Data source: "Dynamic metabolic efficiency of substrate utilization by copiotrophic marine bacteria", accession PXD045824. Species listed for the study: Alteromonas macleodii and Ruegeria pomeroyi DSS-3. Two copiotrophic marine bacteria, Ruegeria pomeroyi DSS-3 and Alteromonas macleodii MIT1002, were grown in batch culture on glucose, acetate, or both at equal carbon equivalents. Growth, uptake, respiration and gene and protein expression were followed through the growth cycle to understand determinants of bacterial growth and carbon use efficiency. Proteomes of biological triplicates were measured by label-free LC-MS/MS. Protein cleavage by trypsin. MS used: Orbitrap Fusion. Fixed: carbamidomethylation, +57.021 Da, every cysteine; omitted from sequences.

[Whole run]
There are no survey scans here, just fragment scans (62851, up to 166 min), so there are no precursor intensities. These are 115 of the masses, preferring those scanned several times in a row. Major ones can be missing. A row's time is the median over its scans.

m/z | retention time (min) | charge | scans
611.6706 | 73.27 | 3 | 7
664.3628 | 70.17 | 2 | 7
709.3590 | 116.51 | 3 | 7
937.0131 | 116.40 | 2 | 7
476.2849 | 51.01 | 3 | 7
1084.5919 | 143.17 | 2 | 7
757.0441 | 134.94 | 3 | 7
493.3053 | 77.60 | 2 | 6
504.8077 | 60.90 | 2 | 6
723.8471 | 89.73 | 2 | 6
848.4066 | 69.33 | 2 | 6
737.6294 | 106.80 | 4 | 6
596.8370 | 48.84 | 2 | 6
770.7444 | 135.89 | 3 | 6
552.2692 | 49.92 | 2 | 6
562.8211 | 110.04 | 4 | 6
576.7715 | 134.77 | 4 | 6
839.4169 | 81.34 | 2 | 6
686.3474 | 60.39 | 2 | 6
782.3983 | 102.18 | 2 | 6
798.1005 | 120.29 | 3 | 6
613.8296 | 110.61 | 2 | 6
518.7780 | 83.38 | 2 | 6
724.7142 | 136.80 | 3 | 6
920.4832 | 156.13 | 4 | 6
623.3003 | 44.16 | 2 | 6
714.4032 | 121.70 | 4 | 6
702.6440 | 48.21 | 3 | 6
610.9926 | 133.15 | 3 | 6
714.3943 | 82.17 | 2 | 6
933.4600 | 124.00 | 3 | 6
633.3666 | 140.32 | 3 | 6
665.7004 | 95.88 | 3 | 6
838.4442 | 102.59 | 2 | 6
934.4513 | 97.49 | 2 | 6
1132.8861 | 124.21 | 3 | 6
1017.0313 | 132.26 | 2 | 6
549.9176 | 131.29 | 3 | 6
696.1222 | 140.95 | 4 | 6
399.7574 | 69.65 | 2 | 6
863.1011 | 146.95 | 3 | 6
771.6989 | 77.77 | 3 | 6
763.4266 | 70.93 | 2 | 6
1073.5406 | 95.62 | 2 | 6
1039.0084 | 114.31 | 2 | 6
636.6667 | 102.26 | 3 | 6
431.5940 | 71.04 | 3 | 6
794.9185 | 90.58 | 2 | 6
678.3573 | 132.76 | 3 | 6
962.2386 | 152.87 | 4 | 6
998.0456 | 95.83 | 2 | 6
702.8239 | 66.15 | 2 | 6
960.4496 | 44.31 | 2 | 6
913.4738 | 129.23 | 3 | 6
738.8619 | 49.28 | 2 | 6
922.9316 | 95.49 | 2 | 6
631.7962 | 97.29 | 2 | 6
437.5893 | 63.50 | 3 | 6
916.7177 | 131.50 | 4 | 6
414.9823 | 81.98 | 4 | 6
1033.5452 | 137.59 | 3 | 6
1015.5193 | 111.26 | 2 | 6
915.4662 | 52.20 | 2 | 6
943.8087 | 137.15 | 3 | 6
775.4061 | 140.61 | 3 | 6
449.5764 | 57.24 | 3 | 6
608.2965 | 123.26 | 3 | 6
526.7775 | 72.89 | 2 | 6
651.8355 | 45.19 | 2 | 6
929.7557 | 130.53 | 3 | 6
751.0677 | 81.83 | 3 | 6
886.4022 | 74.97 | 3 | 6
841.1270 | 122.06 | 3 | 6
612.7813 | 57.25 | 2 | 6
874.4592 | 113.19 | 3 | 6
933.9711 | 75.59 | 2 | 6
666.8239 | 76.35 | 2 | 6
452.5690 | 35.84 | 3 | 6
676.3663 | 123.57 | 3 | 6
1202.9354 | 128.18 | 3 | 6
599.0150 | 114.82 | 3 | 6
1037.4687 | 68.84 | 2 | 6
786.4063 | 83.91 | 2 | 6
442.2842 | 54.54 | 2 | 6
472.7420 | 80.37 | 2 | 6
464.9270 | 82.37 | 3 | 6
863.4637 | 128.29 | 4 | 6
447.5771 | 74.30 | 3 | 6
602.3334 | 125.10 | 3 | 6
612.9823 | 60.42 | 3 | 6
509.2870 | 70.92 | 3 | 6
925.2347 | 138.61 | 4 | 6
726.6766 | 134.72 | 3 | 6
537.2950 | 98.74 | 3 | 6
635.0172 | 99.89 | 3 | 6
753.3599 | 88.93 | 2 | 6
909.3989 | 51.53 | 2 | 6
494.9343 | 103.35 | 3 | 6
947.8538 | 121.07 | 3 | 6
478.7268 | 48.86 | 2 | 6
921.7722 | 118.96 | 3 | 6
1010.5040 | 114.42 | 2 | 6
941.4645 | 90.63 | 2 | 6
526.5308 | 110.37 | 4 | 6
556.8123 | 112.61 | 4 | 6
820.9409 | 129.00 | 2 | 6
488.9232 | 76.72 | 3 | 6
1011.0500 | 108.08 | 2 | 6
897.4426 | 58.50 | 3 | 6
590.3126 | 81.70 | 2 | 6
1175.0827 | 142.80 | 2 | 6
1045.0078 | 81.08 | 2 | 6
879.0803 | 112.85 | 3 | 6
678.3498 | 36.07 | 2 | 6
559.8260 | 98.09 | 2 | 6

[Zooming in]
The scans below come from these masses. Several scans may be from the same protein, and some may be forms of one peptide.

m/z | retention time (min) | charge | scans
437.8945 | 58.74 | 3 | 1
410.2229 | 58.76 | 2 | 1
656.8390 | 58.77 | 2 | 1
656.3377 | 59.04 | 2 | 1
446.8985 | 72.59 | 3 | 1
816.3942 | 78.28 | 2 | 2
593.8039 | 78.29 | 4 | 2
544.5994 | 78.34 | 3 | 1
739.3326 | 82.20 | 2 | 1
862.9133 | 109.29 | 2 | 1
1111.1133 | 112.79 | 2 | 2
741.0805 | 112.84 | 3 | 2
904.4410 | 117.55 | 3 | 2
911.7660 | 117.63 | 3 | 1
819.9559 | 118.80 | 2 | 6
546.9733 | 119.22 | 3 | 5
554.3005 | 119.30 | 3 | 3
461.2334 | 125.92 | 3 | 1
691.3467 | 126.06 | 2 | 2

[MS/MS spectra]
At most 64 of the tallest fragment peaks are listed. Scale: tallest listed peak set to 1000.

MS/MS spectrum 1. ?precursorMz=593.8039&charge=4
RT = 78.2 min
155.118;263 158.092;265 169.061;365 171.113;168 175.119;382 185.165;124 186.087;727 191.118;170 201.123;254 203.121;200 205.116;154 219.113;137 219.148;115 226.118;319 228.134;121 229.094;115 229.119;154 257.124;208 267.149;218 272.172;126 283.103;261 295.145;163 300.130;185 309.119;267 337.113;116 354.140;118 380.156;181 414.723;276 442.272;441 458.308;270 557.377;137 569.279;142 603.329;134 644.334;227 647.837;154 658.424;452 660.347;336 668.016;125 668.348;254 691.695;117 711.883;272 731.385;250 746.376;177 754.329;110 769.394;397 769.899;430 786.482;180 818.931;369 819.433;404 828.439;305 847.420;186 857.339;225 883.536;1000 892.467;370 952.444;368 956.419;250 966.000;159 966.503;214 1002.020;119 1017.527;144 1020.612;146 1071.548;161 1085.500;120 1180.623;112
Peak annotations:
ion	m/z
y1	175.119
y4	458.308
y5	557.377
y6	658.424
y7	786.482
y8	883.536
y8^2	442.272
y10	1180.623
y11^2	647.837
y12^2	711.883
y13^2	769.394
y14^2	818.931
y15^2	892.467
y16^2	966.000
y16^3	644.334
y17^3	668.016
y18^3	691.695
b2	186.087
b3	300.130
b2-17	169.061
b3-17	283.103
b4-17	354.140
a2	158.092
int. VA	171.113
int. AF-28	191.118
int. TV	201.123
int. AF	219.113
int. PQ	226.118
int. NN	229.094
int. NAA	257.124
int. FF-28	267.149
int. FF	295.145
y17^3 iso1	668.348
y13^2 iso1	769.899
y14^2 iso1	819.433
y16^2 iso1	966.503
Peptide matches:
#1 ANNAAFFVDKNCHPQTVAVIR (confidence 99%)
Protein: Glycine dehydrogenase (decarboxylating) (gcvP, Q5LLG8)

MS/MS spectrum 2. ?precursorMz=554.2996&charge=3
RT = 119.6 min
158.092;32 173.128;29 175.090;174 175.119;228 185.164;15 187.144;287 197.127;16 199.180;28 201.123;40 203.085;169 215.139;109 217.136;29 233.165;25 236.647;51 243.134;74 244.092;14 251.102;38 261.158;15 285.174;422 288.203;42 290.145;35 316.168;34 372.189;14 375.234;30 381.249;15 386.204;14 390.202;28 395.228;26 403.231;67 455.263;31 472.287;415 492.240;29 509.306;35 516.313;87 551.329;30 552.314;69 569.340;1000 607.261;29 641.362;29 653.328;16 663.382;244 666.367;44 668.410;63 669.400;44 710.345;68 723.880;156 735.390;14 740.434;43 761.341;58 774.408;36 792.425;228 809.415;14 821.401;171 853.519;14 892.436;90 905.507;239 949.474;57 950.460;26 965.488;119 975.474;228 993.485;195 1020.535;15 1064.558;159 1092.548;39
Peak annotations:
ion	m/z
y1	175.119
y2	288.203
y3	375.234
y4	472.287
y4^2	236.647
y5	569.340
y5^2	285.174
y6	668.410
y12^2	666.367
y13^2	723.880
b2	215.139
b7	821.401
b8	892.436
b9	993.485
b10	1092.548
y1-17	158.092
y4-17	455.263
y5-18	551.329
y5-17	552.314
b2-18	197.127
b9-18	975.474
a2	187.144
a9	965.488
a10	1064.558
int. TV-28	173.128
int. TV	201.123
int. DQ	244.092
int. ID[+21.9819]	251.102
int. TVPP	395.228
int. QLID[+21.9819]	492.240
Peptide matches:
#1 TLDQLIDATVPPSIR with a sodium ion in place of a proton (+21.982 Da) (unlocalised) (confidence 90%)
Protein: Glycine dehydrogenase (decarboxylating) (gcvP, Q5LLG8)

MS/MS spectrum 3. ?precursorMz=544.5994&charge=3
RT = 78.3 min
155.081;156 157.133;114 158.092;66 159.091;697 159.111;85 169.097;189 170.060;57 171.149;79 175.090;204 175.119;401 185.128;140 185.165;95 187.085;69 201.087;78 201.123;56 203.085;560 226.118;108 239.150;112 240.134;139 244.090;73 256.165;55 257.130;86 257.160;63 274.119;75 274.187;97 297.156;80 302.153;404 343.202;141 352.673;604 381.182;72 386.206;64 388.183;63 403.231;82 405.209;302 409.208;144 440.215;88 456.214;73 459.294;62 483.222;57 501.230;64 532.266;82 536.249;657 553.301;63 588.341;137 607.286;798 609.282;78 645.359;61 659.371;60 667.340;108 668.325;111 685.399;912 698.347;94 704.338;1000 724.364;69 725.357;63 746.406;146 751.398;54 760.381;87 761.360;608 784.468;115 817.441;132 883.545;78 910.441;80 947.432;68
Peak annotations:
ion	m/z
y1	175.119
y3	405.209
y4	536.249
y5	607.286
y6	704.338
y6^2	352.673
y7	761.360
y7^2	381.182
y8	947.432
b2	257.160
b3	386.206
y1-17	158.092
y3-17	388.183
b2-18	239.150
b2-17	240.134
b4-17	440.215
b5-17	553.301
b6-18	667.340
b6-17	668.325
b8-18	910.441
b8-17^2	456.214
int. GP	155.081
int. PA	169.097
int. AM-28	175.090
int. EA	201.087
int. AM	203.085
int. GPA	226.118
W immonium	159.091
Peptide matches:
#1 QKEALDWGPAMTER (confidence 99%)
Protein: Glycine dehydrogenase (decarboxylating) (gcvP, Q5LLG8)
Likely co-fragmented peptide: LAAAQDQIASAEAAAVK, charge 3, m/z 543.29; its peaks: b2 185.128, b3 256.165, y5 459.294, y7 659.371, b7 698.347, y8 746.406, y9 817.441

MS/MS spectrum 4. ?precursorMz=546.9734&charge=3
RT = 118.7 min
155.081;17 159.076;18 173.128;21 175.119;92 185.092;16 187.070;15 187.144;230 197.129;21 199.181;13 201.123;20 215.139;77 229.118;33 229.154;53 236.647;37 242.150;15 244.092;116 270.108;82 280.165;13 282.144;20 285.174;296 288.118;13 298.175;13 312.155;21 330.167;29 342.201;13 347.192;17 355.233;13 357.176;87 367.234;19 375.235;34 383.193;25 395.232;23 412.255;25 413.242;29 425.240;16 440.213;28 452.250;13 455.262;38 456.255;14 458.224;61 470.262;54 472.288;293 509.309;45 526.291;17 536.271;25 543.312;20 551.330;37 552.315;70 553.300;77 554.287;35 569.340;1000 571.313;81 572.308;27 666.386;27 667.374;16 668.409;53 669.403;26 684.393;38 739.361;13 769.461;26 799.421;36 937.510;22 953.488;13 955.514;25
Compared with scan 2, the neutral mass is about 21.98 Da lighter. Shared peaks include that scan's b2, y1, y3, y4, y4^2, y5, y5^2 and y6. Moved by the same mass: that scan's b7 to 799.421.
Peak annotations:
ion	m/z
y1	175.119
y3	375.235
y4	472.288
y4^2	236.647
y5	569.340
y5^2	285.174
y6	668.409
y7	769.461
y9	955.514
b2	215.139
b3	330.167
b4	458.224
b5	571.313
b6	684.393
b7	799.421
y4-17	455.262
y5-18	551.330
y5-17	552.315
y9-18	937.510
y10-17^2	526.291
b2-18	197.129
b3-18	312.155
b4-18	440.213
b5-18	553.300
b5-17	554.287
b6-18	666.386
b9-18	953.488
a2	187.144
a5	543.312
int. DA-28	159.076
int. TV-28	173.128
int. PS	185.092
int. DA	187.070
int. TV	201.123
int. LD	229.118
int. QL	242.150
int. DQ	244.092
int. DAT-18	270.108
int. TVP-18	280.165
int. PPS	282.144
int. DAT	288.118
int. TVP	298.175
int. LID	342.201
int. QLI	355.233
int. LDQ	357.176
int. LIDA	413.242
int. LDQL	470.262
Peptide matches:
#1 TLDQLIDATVPPSIR (confidence 99%)
Protein: Glycine dehydrogenase (decarboxylating) (gcvP, Q5LLG8)

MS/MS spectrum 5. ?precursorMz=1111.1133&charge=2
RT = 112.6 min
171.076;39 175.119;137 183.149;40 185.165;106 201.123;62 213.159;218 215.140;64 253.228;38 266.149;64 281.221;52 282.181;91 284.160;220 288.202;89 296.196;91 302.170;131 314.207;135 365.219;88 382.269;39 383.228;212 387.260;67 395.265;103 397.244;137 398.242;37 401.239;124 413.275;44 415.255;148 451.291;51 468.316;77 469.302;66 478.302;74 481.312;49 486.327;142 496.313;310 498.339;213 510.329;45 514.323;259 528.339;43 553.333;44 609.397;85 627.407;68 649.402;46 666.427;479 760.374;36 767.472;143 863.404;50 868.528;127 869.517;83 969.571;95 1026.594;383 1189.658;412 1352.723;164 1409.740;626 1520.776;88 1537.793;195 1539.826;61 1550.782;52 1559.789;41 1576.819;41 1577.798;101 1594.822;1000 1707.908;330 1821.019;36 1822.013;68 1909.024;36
Peak annotations:
ion	m/z
y1	175.119
y2	288.202
y4	498.339
y6	666.427
y7	767.472
y8	868.528
y9	969.571
y10	1026.594
y11	1189.658
y12	1352.723
y13	1409.740
y14	1537.793
y15	1594.822
y16	1707.908
b2	213.159
b3	314.207
b4	401.239
b5	514.323
b6	627.407
y4-17	481.312
y6-17	649.402
y14-17	1520.776
y15-18	1576.819
y15-17	1577.798
b3-18	296.196
b4-18	383.228
b5-18	496.313
b6-18	609.397
a2	185.165
a5	486.327
int. SL	201.123
int. LT	215.140
int. PAP	266.149
int. API	282.181
int. LTS-18	284.160
int. LTS	302.170
int. APIL	395.265
int. LTSL	415.255
Peptide matches:
#1 VLTSLIGQGYYGTTTPAPILR (confidence 99%)
Protein: Glycine dehydrogenase (decarboxylating) (gcvP, Q5LLG8)

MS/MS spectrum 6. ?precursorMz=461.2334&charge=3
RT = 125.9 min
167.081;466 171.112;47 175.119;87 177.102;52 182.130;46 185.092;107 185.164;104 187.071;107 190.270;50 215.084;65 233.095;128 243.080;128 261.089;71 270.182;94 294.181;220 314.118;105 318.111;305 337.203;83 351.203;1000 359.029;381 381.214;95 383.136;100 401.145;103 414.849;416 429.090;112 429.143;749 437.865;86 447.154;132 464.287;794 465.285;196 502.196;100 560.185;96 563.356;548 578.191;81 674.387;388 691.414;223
Peak annotations:
ion	m/z
y2	294.181
y3	351.203
y4	464.287
y5	563.356
y6	691.414
b2	261.089
b4	447.154
b5	578.191
y6-17	674.387
b2-18	243.080
b3-18	314.118
b4-18	429.143
b5-18	560.185
a2	233.095
int. IG	171.112
int. AD	187.071
int. VIG	270.182
int. MAD	318.111
Peptide matches:
#1 EMADMLQVIGFK (confidence 99%)
Protein: Glycine dehydrogenase (decarboxylating) (gcvP, Q5LLG8)

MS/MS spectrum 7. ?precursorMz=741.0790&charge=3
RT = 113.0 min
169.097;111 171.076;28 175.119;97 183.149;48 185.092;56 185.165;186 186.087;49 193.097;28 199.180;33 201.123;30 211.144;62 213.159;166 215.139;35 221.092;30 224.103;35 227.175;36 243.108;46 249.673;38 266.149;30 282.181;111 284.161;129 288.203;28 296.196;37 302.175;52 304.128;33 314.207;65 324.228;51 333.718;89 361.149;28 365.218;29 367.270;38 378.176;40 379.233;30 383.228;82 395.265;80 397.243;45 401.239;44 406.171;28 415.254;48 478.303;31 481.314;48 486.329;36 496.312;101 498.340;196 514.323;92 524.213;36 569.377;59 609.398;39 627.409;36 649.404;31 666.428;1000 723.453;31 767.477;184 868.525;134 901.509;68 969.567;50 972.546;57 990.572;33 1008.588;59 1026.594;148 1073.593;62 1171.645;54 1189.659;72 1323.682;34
Same neutral mass as scan 5, at another charge and at about the same time. The peaks in common include that scan's y2, y4, y6, y7, y8, y9, y10 and y11.
Peak annotations:
ion	m/z
y1	175.119
y2	288.203
y4	498.340
y4^2	249.673
y5	569.377
y6	666.428
y6^2	333.718
y7	767.477
y8	868.525
y9	969.567
y10	1026.594
y11	1189.659
b2	213.159
b3	314.207
b4	401.239
b5	514.323
b6	627.409
y4-17	481.314
y6-17	649.404
y10-18	1008.588
y11-18	1171.645
b3-18	296.196
b4-18	383.228
b5-18	496.312
b6-18	609.398
a2	185.165
a5	486.329
int. PA	169.097
int. PI-28	183.149
int. GQ	186.087
int. GY-28	193.097
int. LI-28	199.180
int. SL	201.123
int. PI	211.144
int. LT	215.139
int. GY	221.092
int. LI	227.175
int. GQG	243.108
int. PAP	266.149
int. API	282.181
int. PIL	324.228
int. PAPI	379.233
int. APIL	395.265
int. GQGY	406.171
int. LTSL	415.254
Peptide matches:
#1 VLTSLIGQGYYGTTTPAPILR (confidence 99%)
Protein: Glycine dehydrogenase (decarboxylating) (gcvP, Q5LLG8)

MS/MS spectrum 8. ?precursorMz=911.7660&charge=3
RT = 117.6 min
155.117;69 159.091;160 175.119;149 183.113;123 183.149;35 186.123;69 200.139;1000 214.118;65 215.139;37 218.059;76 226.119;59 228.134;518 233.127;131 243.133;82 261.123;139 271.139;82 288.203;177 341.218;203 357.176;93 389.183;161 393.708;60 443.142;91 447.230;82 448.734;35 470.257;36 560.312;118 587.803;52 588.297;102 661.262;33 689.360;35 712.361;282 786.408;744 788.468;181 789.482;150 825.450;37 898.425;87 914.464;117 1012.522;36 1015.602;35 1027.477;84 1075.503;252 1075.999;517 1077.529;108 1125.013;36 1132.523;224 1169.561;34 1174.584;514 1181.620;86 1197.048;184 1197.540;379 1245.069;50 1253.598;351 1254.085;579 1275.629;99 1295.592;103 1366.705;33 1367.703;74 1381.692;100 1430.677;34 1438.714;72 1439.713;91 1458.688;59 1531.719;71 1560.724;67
Peak annotations: -
Peptide matches: unassigned

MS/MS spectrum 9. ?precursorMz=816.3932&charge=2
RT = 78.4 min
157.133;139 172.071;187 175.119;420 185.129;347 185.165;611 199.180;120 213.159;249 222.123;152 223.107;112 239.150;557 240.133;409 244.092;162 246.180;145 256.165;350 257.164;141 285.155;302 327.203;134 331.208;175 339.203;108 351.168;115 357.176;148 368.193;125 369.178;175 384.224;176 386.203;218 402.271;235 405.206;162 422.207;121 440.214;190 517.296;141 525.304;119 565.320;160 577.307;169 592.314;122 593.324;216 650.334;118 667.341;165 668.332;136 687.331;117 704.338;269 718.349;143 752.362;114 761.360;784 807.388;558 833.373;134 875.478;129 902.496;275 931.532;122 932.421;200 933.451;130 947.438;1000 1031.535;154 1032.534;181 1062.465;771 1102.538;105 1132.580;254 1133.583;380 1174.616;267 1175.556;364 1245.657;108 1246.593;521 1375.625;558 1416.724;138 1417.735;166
The same neutral mass as scan 3, at another charge and at about the same time. The peaks in common include that scan's b2, b3, y1, y3, y6, y7 and y8.
Peak annotations:
ion	m/z
y1	175.119
y3	405.206
y6	704.338
y7	761.360
y8	947.438
y9	1062.465
y10	1175.556
y11	1246.593
y12	1375.625
y13^2	752.362
b2	257.164
b3	386.203
b2-18	239.150
b2-17	240.133
b3-18	368.193
b3-17	369.178
b4-17	440.214
b6-18	667.341
precursor-18^2	807.388
int. AL-28	157.133
int. AL	185.129
Peptide matches:
#1 QKEALDWGPAMTER (confidence 99%)
Protein: Glycine dehydrogenase (decarboxylating) (gcvP, Q5LLG8)

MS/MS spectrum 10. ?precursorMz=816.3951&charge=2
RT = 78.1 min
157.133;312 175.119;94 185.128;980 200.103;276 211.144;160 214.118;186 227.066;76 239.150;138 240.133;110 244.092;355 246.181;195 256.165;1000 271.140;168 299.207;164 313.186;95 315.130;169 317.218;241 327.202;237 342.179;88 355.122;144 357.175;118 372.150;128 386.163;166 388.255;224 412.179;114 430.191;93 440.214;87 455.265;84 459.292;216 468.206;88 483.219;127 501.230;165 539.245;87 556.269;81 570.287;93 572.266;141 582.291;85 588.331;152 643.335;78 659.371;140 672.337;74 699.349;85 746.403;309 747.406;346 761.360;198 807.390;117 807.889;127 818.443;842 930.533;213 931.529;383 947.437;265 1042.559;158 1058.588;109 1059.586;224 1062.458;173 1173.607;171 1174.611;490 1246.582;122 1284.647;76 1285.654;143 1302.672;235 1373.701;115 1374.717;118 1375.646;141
The same neutral mass as scan 3, at another charge and at about the same time. The peaks in common include that scan's y1, y7 and y8.
Peak annotations:
ion	m/z
y1	175.119
y7	761.360
y8	947.437
y9	1062.458
y11	1246.582
y12	1375.646
b2-18	239.150
b2-17	240.133
b4-17	440.214
precursor-18^2	807.390
precursor-17^2	807.889
Peptide matches:
#1 QKEALDWGPAMTER (confidence 90%)
Protein: Glycine dehydrogenase (decarboxylating) (gcvP, Q5LLG8)

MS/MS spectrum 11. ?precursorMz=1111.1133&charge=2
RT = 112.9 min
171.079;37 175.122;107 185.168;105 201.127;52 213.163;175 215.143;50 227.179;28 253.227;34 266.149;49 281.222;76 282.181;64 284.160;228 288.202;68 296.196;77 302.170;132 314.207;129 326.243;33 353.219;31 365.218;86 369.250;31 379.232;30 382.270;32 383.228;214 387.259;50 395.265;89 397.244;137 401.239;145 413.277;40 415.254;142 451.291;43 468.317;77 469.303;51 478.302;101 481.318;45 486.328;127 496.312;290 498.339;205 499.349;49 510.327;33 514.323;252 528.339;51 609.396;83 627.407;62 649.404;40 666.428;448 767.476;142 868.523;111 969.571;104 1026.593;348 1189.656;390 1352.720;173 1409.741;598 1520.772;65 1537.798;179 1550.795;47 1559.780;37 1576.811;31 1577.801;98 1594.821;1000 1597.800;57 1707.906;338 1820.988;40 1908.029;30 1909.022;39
The same precursor as scan 5 and at about the same time. The peaks in common include that scan's y9, y10, y11, y12, y13, y14, y15 and y16.
Peak annotations:
ion	m/z
y2	288.202
y4	498.339
y6	666.428
y7	767.476
y8	868.523
y9	969.571
y10	1026.593
y11	1189.656
y12	1352.720
y13	1409.741
y14	1537.798
y15	1594.821
y16	1707.906
y17	1820.988
y18	1908.029
b3	314.207
b4	401.239
b5	514.323
b6	627.407
y6-17	649.404
y14-17	1520.772
y15-18	1576.811
y15-17	1577.801
b3-18	296.196
b4-18	383.228
b5-18	496.312
b6-18	609.396
a5	486.328
int. PAP	266.149
int. API	282.181
int. LTS-18	284.160
int. LTS	302.170
int. PAPI	379.232
int. APIL	395.265
int. LTSL	415.254
y18 iso1	1909.022
Peptide matches:
#1 VLTSLIGQGYYGTTTPAPILR (confidence 99%)
Protein: Glycine dehydrogenase (decarboxylating) (gcvP, Q5LLG8)

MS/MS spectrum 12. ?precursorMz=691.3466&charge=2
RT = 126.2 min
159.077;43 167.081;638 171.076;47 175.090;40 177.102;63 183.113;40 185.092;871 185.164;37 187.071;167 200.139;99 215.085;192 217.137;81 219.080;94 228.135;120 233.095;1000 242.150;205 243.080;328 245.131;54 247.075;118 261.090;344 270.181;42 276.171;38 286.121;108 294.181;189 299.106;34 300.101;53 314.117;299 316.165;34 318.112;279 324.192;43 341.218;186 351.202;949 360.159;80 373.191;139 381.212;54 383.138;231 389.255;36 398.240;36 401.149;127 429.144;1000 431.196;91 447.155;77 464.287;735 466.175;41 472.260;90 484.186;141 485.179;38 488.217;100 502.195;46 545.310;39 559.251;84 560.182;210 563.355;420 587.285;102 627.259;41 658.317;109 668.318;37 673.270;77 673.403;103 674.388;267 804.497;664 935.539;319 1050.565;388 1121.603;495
The same neutral mass as scan 6, in a different charge state and at about the same time. Recurring here: scan 6's b2, b4, y2, y3, y4 and y5.
Peak annotations:
ion	m/z
y2	294.181
y3	351.202
y4	464.287
y5	563.355
y7	804.497
y8	935.539
y9	1050.565
y10	1121.603
b2	261.090
b4	447.155
y2-18	276.171
y6-17	674.388
b2-18	243.080
b3-18	314.117
b4-18	429.144
b5-18	560.182
b6-18	673.270
a2	233.095
int. AD-28	159.077
int. AD	187.071
int. QV-28	200.139
int. ML-28	217.137
int. DM-28	219.080
int. QV	228.135
int. LQ	242.150
int. ML	245.131
int. DM	247.075
int. VIG	270.181
int. MAD	318.112
int. LQV	341.218
int. DML	360.159
int. MLQ	373.191
int. QVIG	398.240
int. ADML	431.196
int. MLQV	472.260
int. DMLQ	488.217
Peptide matches:
#1 EMADMLQVIGFK (confidence 99%)
Protein: Glycine dehydrogenase (decarboxylating) (gcvP, Q5LLG8)

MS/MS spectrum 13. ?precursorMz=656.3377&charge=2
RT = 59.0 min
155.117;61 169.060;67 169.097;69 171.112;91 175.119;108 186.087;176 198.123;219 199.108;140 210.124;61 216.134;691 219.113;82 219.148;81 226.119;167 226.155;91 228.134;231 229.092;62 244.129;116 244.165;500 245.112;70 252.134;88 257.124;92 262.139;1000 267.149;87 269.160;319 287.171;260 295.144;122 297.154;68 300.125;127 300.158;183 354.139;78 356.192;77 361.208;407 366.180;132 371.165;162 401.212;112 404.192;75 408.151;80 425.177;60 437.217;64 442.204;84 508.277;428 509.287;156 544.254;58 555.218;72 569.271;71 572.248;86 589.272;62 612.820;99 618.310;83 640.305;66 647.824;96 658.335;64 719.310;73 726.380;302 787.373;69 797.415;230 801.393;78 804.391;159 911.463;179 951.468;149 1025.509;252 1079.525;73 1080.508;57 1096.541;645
Peak annotations:
ion	m/z
y2	262.139
y3	361.208
y4	508.277
y6	726.380
y7	797.415
y8	911.463
y9	1025.509
y10	1096.541
y11^2	612.820
b2	216.134
b3	287.171
b4	401.212
b8	804.391
b9	951.468
y2-18	244.129
y2-17	245.112
b2-18	198.123
b2-17	199.108
b3-18	269.160
b6-17	569.271
b7-17	640.305
b8-17	787.373
precursor-17^2	647.824
int. AN	186.087
int. AF	219.113
int. NN	229.092
int. NAA	257.124
int. FF-28	267.149
int. FF	295.144
int. AFF	366.180
int. ANNA	371.165
int. NAAF	404.192
int. AAFF	437.217
Peptide matches:
#1 SKANNAAFFVDK (confidence 99%)
Protein: Glycine dehydrogenase (decarboxylating) (gcvP, Q5LLG8)

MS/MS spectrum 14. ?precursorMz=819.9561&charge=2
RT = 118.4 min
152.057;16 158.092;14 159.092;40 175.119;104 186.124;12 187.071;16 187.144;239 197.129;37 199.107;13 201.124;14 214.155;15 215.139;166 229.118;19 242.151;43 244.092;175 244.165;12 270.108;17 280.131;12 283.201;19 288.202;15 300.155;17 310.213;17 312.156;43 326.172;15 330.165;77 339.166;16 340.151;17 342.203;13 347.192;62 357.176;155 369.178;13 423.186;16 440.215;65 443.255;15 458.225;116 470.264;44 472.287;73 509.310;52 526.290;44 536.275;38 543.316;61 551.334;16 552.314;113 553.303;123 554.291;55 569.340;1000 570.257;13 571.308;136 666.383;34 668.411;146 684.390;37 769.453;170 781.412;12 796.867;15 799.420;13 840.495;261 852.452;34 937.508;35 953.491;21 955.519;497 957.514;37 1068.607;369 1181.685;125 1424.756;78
Same neutral mass as scan 4, at another charge and at about the same time. The peaks in common include that scan's b6, b7, y1, y4, y5, y6, y7 and y9.
Peak annotations:
ion	m/z
y1	175.119
y2	288.202
y4	472.287
y5	569.340
y6	668.411
y7	769.453
y8	840.495
y9	955.519
y10	1068.607
y11	1181.685
b2	215.139
b3	330.165
b4	458.225
b5	571.308
b6	684.390
b7	799.420
y1-17	158.092
y5-18	551.334
y5-17	552.314
y9-18	937.508
y10-17^2	526.290
b2-18	197.129
b3-18	312.156
b4-18	440.215
b5-18	553.303
b6-18	666.383
b7-18	781.412
b8-18	852.452
b9-18	953.491
a2	187.144
a5	543.316
int. DA	187.071
int. TV	201.124
int. QL-28	214.155
int. LD	229.118
int. QL	242.151
int. DQ	244.092
int. IDA	300.155
int. LID	342.203
int. LDQ	357.176
Peptide matches:
#1 TLDQLIDATVPPSIR (confidence 99%)
Protein: Glycine dehydrogenase (decarboxylating) (gcvP, Q5LLG8)

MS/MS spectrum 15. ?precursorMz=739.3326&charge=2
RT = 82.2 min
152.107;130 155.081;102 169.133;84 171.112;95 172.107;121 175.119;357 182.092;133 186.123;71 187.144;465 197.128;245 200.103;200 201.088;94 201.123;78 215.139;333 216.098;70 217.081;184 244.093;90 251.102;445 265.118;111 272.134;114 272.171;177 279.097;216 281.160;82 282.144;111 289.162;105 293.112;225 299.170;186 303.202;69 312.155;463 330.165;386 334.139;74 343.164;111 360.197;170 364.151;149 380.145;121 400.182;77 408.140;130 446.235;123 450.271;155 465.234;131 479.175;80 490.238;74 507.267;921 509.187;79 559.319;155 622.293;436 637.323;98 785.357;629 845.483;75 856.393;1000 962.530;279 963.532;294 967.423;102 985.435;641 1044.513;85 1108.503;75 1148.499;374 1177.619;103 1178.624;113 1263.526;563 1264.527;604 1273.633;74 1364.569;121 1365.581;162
Peak annotations:
ion	m/z
y1	175.119
y2	289.162
y3	360.197
y4	507.267
y5	622.293
y6	785.357
y7	856.393
y8	985.435
y9	1148.499
y10	1263.526
y11	1364.569
b2	215.139
b3	330.165
y2-17	272.134
y4-17	490.238
y8-18	967.423
b2-18	197.128
b3-18	312.155
a2	187.144
int. EA	201.088
int. TD	217.081
int. DY-28	251.102
int. YE-28	265.118
int. DY	279.097
int. YE	293.112
int. DFA	334.139
int. YEA	364.151
int. TDY	380.145
int. DYE	408.140
int. DYEA	479.175
int. TDYE	509.187
y10 iso1	1264.527
y11 iso1	1365.581
Peptide matches:
#1 LTDYEAYDFANR (confidence 99%)
Protein: Glycine dehydrogenase (decarboxylating) (gcvP, Q5LLG8)
Likely co-fragmented peptide: QAVTNPSNTIFGVK, charge 2, m/z 738.39; its peaks: b2 200.103, b3 299.170, y3 303.202, y4 450.271, y9 962.530, y11 1177.619

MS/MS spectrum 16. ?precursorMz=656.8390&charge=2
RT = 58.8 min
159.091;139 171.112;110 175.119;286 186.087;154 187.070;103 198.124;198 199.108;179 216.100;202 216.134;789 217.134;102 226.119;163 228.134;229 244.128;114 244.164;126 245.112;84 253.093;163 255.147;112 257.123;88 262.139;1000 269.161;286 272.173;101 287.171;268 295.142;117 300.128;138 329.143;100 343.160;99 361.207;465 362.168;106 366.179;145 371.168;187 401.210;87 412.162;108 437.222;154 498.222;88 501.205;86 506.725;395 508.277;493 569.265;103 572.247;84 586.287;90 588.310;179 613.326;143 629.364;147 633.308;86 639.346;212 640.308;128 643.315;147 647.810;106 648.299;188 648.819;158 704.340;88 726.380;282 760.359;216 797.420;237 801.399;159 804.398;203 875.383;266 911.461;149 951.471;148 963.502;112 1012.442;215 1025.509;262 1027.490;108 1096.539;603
Peak annotations:
ion	m/z
y2	262.139
y3	361.207
y4	508.277
y6	726.380
y7	797.420
y8	911.461
y9	1025.509
y10	1096.539
b2	216.134
b3	287.171
b4	401.210
b8	804.398
b9	951.471
y2-18	244.128
y2-17	245.112
b2-18	198.124
b2-17	199.108
b3-18	269.161
b6-17	569.265
b7-17	640.308
int. AN	186.087
int. NAA	257.123
int. FF	295.142
int. ANN	300.128
int. FVD	362.168
int. AFF	366.179
int. ANNA	371.168
Peptide matches:
#1 SKANNAAFFVDK isolated at M+1 (confidence 99%)
Protein: Glycine dehydrogenase (decarboxylating) (gcvP, Q5LLG8)

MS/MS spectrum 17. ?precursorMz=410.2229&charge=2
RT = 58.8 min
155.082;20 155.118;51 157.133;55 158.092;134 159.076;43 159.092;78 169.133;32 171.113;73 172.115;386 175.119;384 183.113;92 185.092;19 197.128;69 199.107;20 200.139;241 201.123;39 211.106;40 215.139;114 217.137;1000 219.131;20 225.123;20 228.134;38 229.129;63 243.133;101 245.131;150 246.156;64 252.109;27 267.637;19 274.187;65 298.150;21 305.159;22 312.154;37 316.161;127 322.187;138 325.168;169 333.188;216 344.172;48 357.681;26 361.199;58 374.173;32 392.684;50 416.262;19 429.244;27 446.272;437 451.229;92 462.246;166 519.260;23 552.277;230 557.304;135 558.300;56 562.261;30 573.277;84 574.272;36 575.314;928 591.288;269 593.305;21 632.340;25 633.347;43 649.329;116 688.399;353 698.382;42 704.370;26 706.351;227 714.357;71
Peak annotations:
ion	m/z
y1	175.119
y2	246.156
y3	333.188
y4	446.272
y5	575.314
y6	688.399
b2	245.131
b3	374.173
y1-17	158.092
y2-17	229.129
y3-17	316.161
y4-17	429.244
y5-18	557.304
a2	217.137
int. SA	159.076
int. IS-18	183.113
int. IS	201.123
int. LE-28	215.139
int. LE-18	225.123
int. LE	243.133
Peptide matches:
#1 MLEISAR (confidence 99%)
Protein: DUF3775 domain-containing protein (SPO3310, Q5LNA2)

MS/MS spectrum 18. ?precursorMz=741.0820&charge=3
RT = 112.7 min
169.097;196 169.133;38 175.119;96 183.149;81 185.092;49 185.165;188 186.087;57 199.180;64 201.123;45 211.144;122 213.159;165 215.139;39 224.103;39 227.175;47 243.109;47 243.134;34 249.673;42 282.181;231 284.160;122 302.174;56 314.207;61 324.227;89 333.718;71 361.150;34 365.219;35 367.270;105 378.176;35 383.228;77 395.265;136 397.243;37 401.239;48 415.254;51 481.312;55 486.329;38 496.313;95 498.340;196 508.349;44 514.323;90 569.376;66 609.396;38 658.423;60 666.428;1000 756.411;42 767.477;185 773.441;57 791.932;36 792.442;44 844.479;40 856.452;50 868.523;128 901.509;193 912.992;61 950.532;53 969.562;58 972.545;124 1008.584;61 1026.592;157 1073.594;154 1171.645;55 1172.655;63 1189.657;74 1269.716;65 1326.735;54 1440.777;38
The same precursor as scan 7 and at about the same time. Recurring here: that scan's y5, y6, y6^2, y7, y8, y9, y10 and y11.
Peak annotations:
ion	m/z
y1	175.119
y4	498.340
y4^2	249.673
y5	569.376
y6	666.428
y6^2	333.718
y7	767.477
y8	868.523
y9	969.562
y10	1026.592
y11	1189.657
b2	213.159
b3	314.207
b4	401.239
b5	514.323
y4-17	481.312
y10-18	1008.584
y11-18	1171.645
b4-18	383.228
b5-18	496.313
b6-18	609.396
a2	185.165
a5	486.329
int. PA	169.097
int. PI-28	183.149
int. GQ	186.087
int. LI-28	199.180
int. SL	201.123
int. PI	211.144
int. LT	215.139
int. LI	227.175
int. GQG	243.109
int. API	282.181
int. PIL	324.227
int. APIL	395.265
int. LTSL	415.254
y11-18 iso1	1172.655
Peptide matches:
#1 VLTSLIGQGYYGTTTPAPILR (confidence 99%)
Protein: Glycine dehydrogenase (decarboxylating) (gcvP, Q5LLG8)

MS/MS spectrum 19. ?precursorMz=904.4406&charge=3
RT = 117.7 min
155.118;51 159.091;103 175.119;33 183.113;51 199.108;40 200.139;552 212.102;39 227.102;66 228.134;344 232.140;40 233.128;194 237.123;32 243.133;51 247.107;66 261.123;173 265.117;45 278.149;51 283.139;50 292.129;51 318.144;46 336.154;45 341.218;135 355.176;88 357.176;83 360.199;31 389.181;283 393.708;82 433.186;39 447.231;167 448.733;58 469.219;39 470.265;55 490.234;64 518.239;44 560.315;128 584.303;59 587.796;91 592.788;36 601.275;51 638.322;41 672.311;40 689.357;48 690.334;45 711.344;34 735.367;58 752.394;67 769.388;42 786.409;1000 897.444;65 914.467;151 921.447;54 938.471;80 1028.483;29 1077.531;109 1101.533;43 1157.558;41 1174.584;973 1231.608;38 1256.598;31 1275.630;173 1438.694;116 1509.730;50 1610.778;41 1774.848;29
Peak annotations:
ion	m/z
y1	175.119
y2	232.140
y3	360.199
y4	447.231
y5	560.315
y6	689.357
y7	786.409
y7^2	393.708
y8	914.467
y9	1077.531
y10	1174.584
y10^2	587.796
y11	1275.630
y11^2	638.322
y12	1438.694
y13	1509.730
y14	1610.778
b2	228.134
b3	341.218
b4	470.265
b5	584.303
b7	752.394
b8	938.471
b9	1101.533
y7-17	769.388
y8-17	897.444
y8-18^2	448.733
y10-17	1157.558
y12-17^2	711.344
b7-17	735.367
b8-17	921.447
b11-17	1256.598
a2	200.139
int. TP	199.108
int. NP	212.102
int. PE	227.102
int. PY-28	233.128
int. YT-28	237.123
int. LE	243.133
int. YT-18	247.107
int. PY	261.123
int. YT	265.117
int. NPA	283.139
int. YQ	292.129
int. YTA-18	318.144
int. YTA	336.154
int. PAW	355.176
int. LEN	357.176
int. PYQ	389.181
int. NPAW	469.219
int. PAWY	518.239
W immonium	159.091
Peptide matches:
#1 NILENPAWYTAYTPYQPEISQGR (confidence 99%)
Protein: Glycine dehydrogenase (decarboxylating) (gcvP, Q5LLG8)

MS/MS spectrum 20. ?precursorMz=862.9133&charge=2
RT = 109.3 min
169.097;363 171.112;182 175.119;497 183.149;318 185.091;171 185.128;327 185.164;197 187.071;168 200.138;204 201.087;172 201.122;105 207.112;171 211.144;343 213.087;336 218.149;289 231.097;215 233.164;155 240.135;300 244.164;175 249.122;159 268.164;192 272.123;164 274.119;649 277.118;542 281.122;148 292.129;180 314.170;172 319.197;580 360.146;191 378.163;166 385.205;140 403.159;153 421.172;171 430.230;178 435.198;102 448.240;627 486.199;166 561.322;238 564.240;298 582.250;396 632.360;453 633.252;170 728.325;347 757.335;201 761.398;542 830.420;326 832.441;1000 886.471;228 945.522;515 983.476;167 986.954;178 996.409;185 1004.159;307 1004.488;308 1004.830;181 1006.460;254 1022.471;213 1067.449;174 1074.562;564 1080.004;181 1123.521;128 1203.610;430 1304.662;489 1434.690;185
Peak annotations:
ion	m/z
y2	218.149
y3	319.197
y4	448.240
y5	561.322
y6	632.360
y7	761.398
y8	832.441
y9	945.522
y10	1074.562
y11	1203.610
y12	1304.662
b3	292.129
b4	421.172
y2-18	200.138
y2-17	201.122
y4-18	430.230
b3-18	274.119
b4-18	403.159
b6-18	633.252
int. LA	185.128
int. AE	201.087
int. ET-18	213.087
int. ET	231.097
int. FE-28	249.122
int. AEA	272.123
int. FE	277.118
int. ELA	314.170
int. FET	378.163
int. LAEA	385.205
Peptide matches:
#1 GSFETEELAEAIETAK (confidence 99%)
Protein: DUF3775 domain-containing protein (SPO3310, Q5LNA2)

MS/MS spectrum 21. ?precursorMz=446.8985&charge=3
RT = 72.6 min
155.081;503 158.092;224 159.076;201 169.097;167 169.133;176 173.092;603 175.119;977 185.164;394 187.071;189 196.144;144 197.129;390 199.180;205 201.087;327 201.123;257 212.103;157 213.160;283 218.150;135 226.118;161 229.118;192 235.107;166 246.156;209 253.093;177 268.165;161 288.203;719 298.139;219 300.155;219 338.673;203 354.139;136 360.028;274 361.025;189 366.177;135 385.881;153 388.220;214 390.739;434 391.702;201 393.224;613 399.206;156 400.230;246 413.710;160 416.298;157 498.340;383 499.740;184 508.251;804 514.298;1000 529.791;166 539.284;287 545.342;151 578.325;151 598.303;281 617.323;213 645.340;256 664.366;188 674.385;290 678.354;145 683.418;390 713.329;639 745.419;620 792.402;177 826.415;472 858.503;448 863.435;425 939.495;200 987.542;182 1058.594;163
Peak annotations:
ion	m/z
y1	175.119
y2	288.203
y4	514.298
y5	645.340
y6^2	391.702
y8^2	499.740
y1-17	158.092
b5-18	539.284
b6-18^2	338.673
int. TDH	354.139
Peptide matches:
#1 QLVTDHMPEIR (confidence 95%)
Protein: 3-ketosteroid dehydrogenase, putative (SPO1469, Q5LTE5)
Likely co-fragmented peptide: AEFKANGIDFAR, charge 3, m/z 446.90; its peaks: b2 201.087, y2 246.156, y3 393.224, y4 508.251, y6 678.354, y7 792.402, y8 863.435

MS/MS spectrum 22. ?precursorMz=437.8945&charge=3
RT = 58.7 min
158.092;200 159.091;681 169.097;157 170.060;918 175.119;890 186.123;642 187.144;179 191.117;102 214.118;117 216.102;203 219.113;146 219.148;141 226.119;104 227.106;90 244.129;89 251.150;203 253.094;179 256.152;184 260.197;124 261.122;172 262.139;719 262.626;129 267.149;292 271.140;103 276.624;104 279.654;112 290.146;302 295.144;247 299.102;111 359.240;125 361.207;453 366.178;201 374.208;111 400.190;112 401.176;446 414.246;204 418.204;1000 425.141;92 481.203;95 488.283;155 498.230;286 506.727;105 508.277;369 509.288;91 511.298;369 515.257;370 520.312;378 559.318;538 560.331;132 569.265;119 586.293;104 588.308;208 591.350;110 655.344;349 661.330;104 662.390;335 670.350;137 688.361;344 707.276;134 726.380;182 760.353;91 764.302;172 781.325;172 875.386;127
Same neutral mass as scan 13, in a different charge state and at about the same time. Recurring here: that scan's y2, y3, y4 and y6.
Peak annotations:
ion	m/z
y2	262.139
y3	361.207
y4	508.277
y5	655.344
y6	726.380
b5	515.257
b6	586.293
y2-18	244.129
b5-17	498.230
b6-17	569.265
Peptide matches:
#1 SKANNAAFFVDK (confidence 99%)
Protein: Glycine dehydrogenase (decarboxylating) (gcvP, Q5LLG8)
Likely co-fragmented peptide: WLHDGDGLQDR, charge 3, m/z 437.87; its peaks: y1 175.119, y2 290.146, y3 418.204, y5 588.308, y7 760.353, b7 781.325, y8 875.386

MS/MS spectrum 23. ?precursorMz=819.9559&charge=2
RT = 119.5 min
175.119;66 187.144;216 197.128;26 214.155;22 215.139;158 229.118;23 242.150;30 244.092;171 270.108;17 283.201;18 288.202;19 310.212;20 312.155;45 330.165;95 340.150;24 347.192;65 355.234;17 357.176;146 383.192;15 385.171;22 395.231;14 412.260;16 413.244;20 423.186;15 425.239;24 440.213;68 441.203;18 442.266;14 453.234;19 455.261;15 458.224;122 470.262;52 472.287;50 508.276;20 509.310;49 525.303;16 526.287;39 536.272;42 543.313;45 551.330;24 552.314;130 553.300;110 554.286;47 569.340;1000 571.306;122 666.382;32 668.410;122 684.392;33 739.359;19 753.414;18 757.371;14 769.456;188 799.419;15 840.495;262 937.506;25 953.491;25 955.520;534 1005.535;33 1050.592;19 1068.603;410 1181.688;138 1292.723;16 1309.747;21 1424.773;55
Same precursor as scan 14. The peaks in common include that scan's y4, y5, y6, y7, y8, y9, y10 and y11.
Peak annotations:
ion	m/z
y1	175.119
y2	288.202
y4	472.287
y5	569.340
y6	668.410
y7	769.456
y8	840.495
y9	955.520
y10	1068.603
y11	1181.688
y12	1309.747
y13	1424.773
b2	215.139
b3	330.165
b4	458.224
b5	571.306
b6	684.392
b7	799.419
y4-17	455.261
y5-18	551.330
y5-17	552.314
y9-18	937.506
y10-18	1050.592
y10-17^2	526.287
y12-17	1292.723
b2-18	197.128
b3-18	312.155
b4-18	440.213
b4-17	441.203
b5-18	553.300
b5-17	554.286
b6-18	666.382
b9-18	953.491
a2	187.144
a5	543.313
int. QL-28	214.155
int. LD	229.118
int. QL	242.150
int. DQ	244.092
int. QLI	355.234
int. LDQ	357.176
int. TVPP	395.231
int. LDQL	470.262
Peptide matches:
#1 TLDQLIDATVPPSIR (confidence 99%)
Protein: Glycine dehydrogenase (decarboxylating) (gcvP, Q5LLG8)

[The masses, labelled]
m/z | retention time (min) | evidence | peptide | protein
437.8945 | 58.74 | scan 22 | SKANNAAFFVDK | gcvP
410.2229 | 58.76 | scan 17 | MLEISAR | DUF3775 domain-containing protein (Q5LNA2)
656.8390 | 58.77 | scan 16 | SKANNAAFFVDK isolated at M+1 | gcvP
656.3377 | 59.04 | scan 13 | SKANNAAFFVDK | gcvP
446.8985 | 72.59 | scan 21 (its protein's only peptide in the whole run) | QLVTDHMPEIR | 3-ketosteroid dehydrogenase, putative (Q5LTE5) (rests on one peptide)
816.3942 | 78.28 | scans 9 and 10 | QKEALDWGPAMTER | gcvP
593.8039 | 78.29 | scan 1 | ANNAAFFVDKNCHPQTVAVIR | gcvP
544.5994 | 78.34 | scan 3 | QKEALDWGPAMTER | gcvP
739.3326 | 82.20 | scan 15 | LTDYEAYDFANR | gcvP
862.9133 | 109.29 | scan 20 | GSFETEELAEAIETAK | DUF3775 domain-containing protein (Q5LNA2)
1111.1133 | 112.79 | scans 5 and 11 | VLTSLIGQGYYGTTTPAPILR | gcvP
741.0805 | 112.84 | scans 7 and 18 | VLTSLIGQGYYGTTTPAPILR | gcvP
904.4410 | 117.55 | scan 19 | NILENPAWYTAYTPYQPEISQGR | gcvP
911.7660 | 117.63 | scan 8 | not assigned | -
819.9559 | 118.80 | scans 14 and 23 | TLDQLIDATVPPSIR | gcvP
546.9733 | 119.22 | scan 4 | TLDQLIDATVPPSIR | gcvP
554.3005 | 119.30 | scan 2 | TLDQLIDATVPPSIR, carrying a sodium ion in place of a proton (+21.982 Da) at an undetermined site | gcvP
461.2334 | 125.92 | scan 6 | EMADMLQVIGFK | gcvP
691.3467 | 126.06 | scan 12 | EMADMLQVIGFK | gcvP

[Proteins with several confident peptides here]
- Scans 1, 2, 3, 4, 5, 6, 7, 9, 10, 11, 12, 13, 14, 15, 16, 18, 19, 22 and 23: 8 peptides of Glycine dehydrogenase (decarboxylating) (gcvP, Q5LLG8). These scans cover residues 5-16, 25-65, 80-123 and 167-189 of its 952 residues.
- Scans 17 and 20: 2 peptides of DUF3775 domain-containing protein (SPO3310, Q5LNA2). These scans cover residues 1-7 and 50-65 of its 105 residues.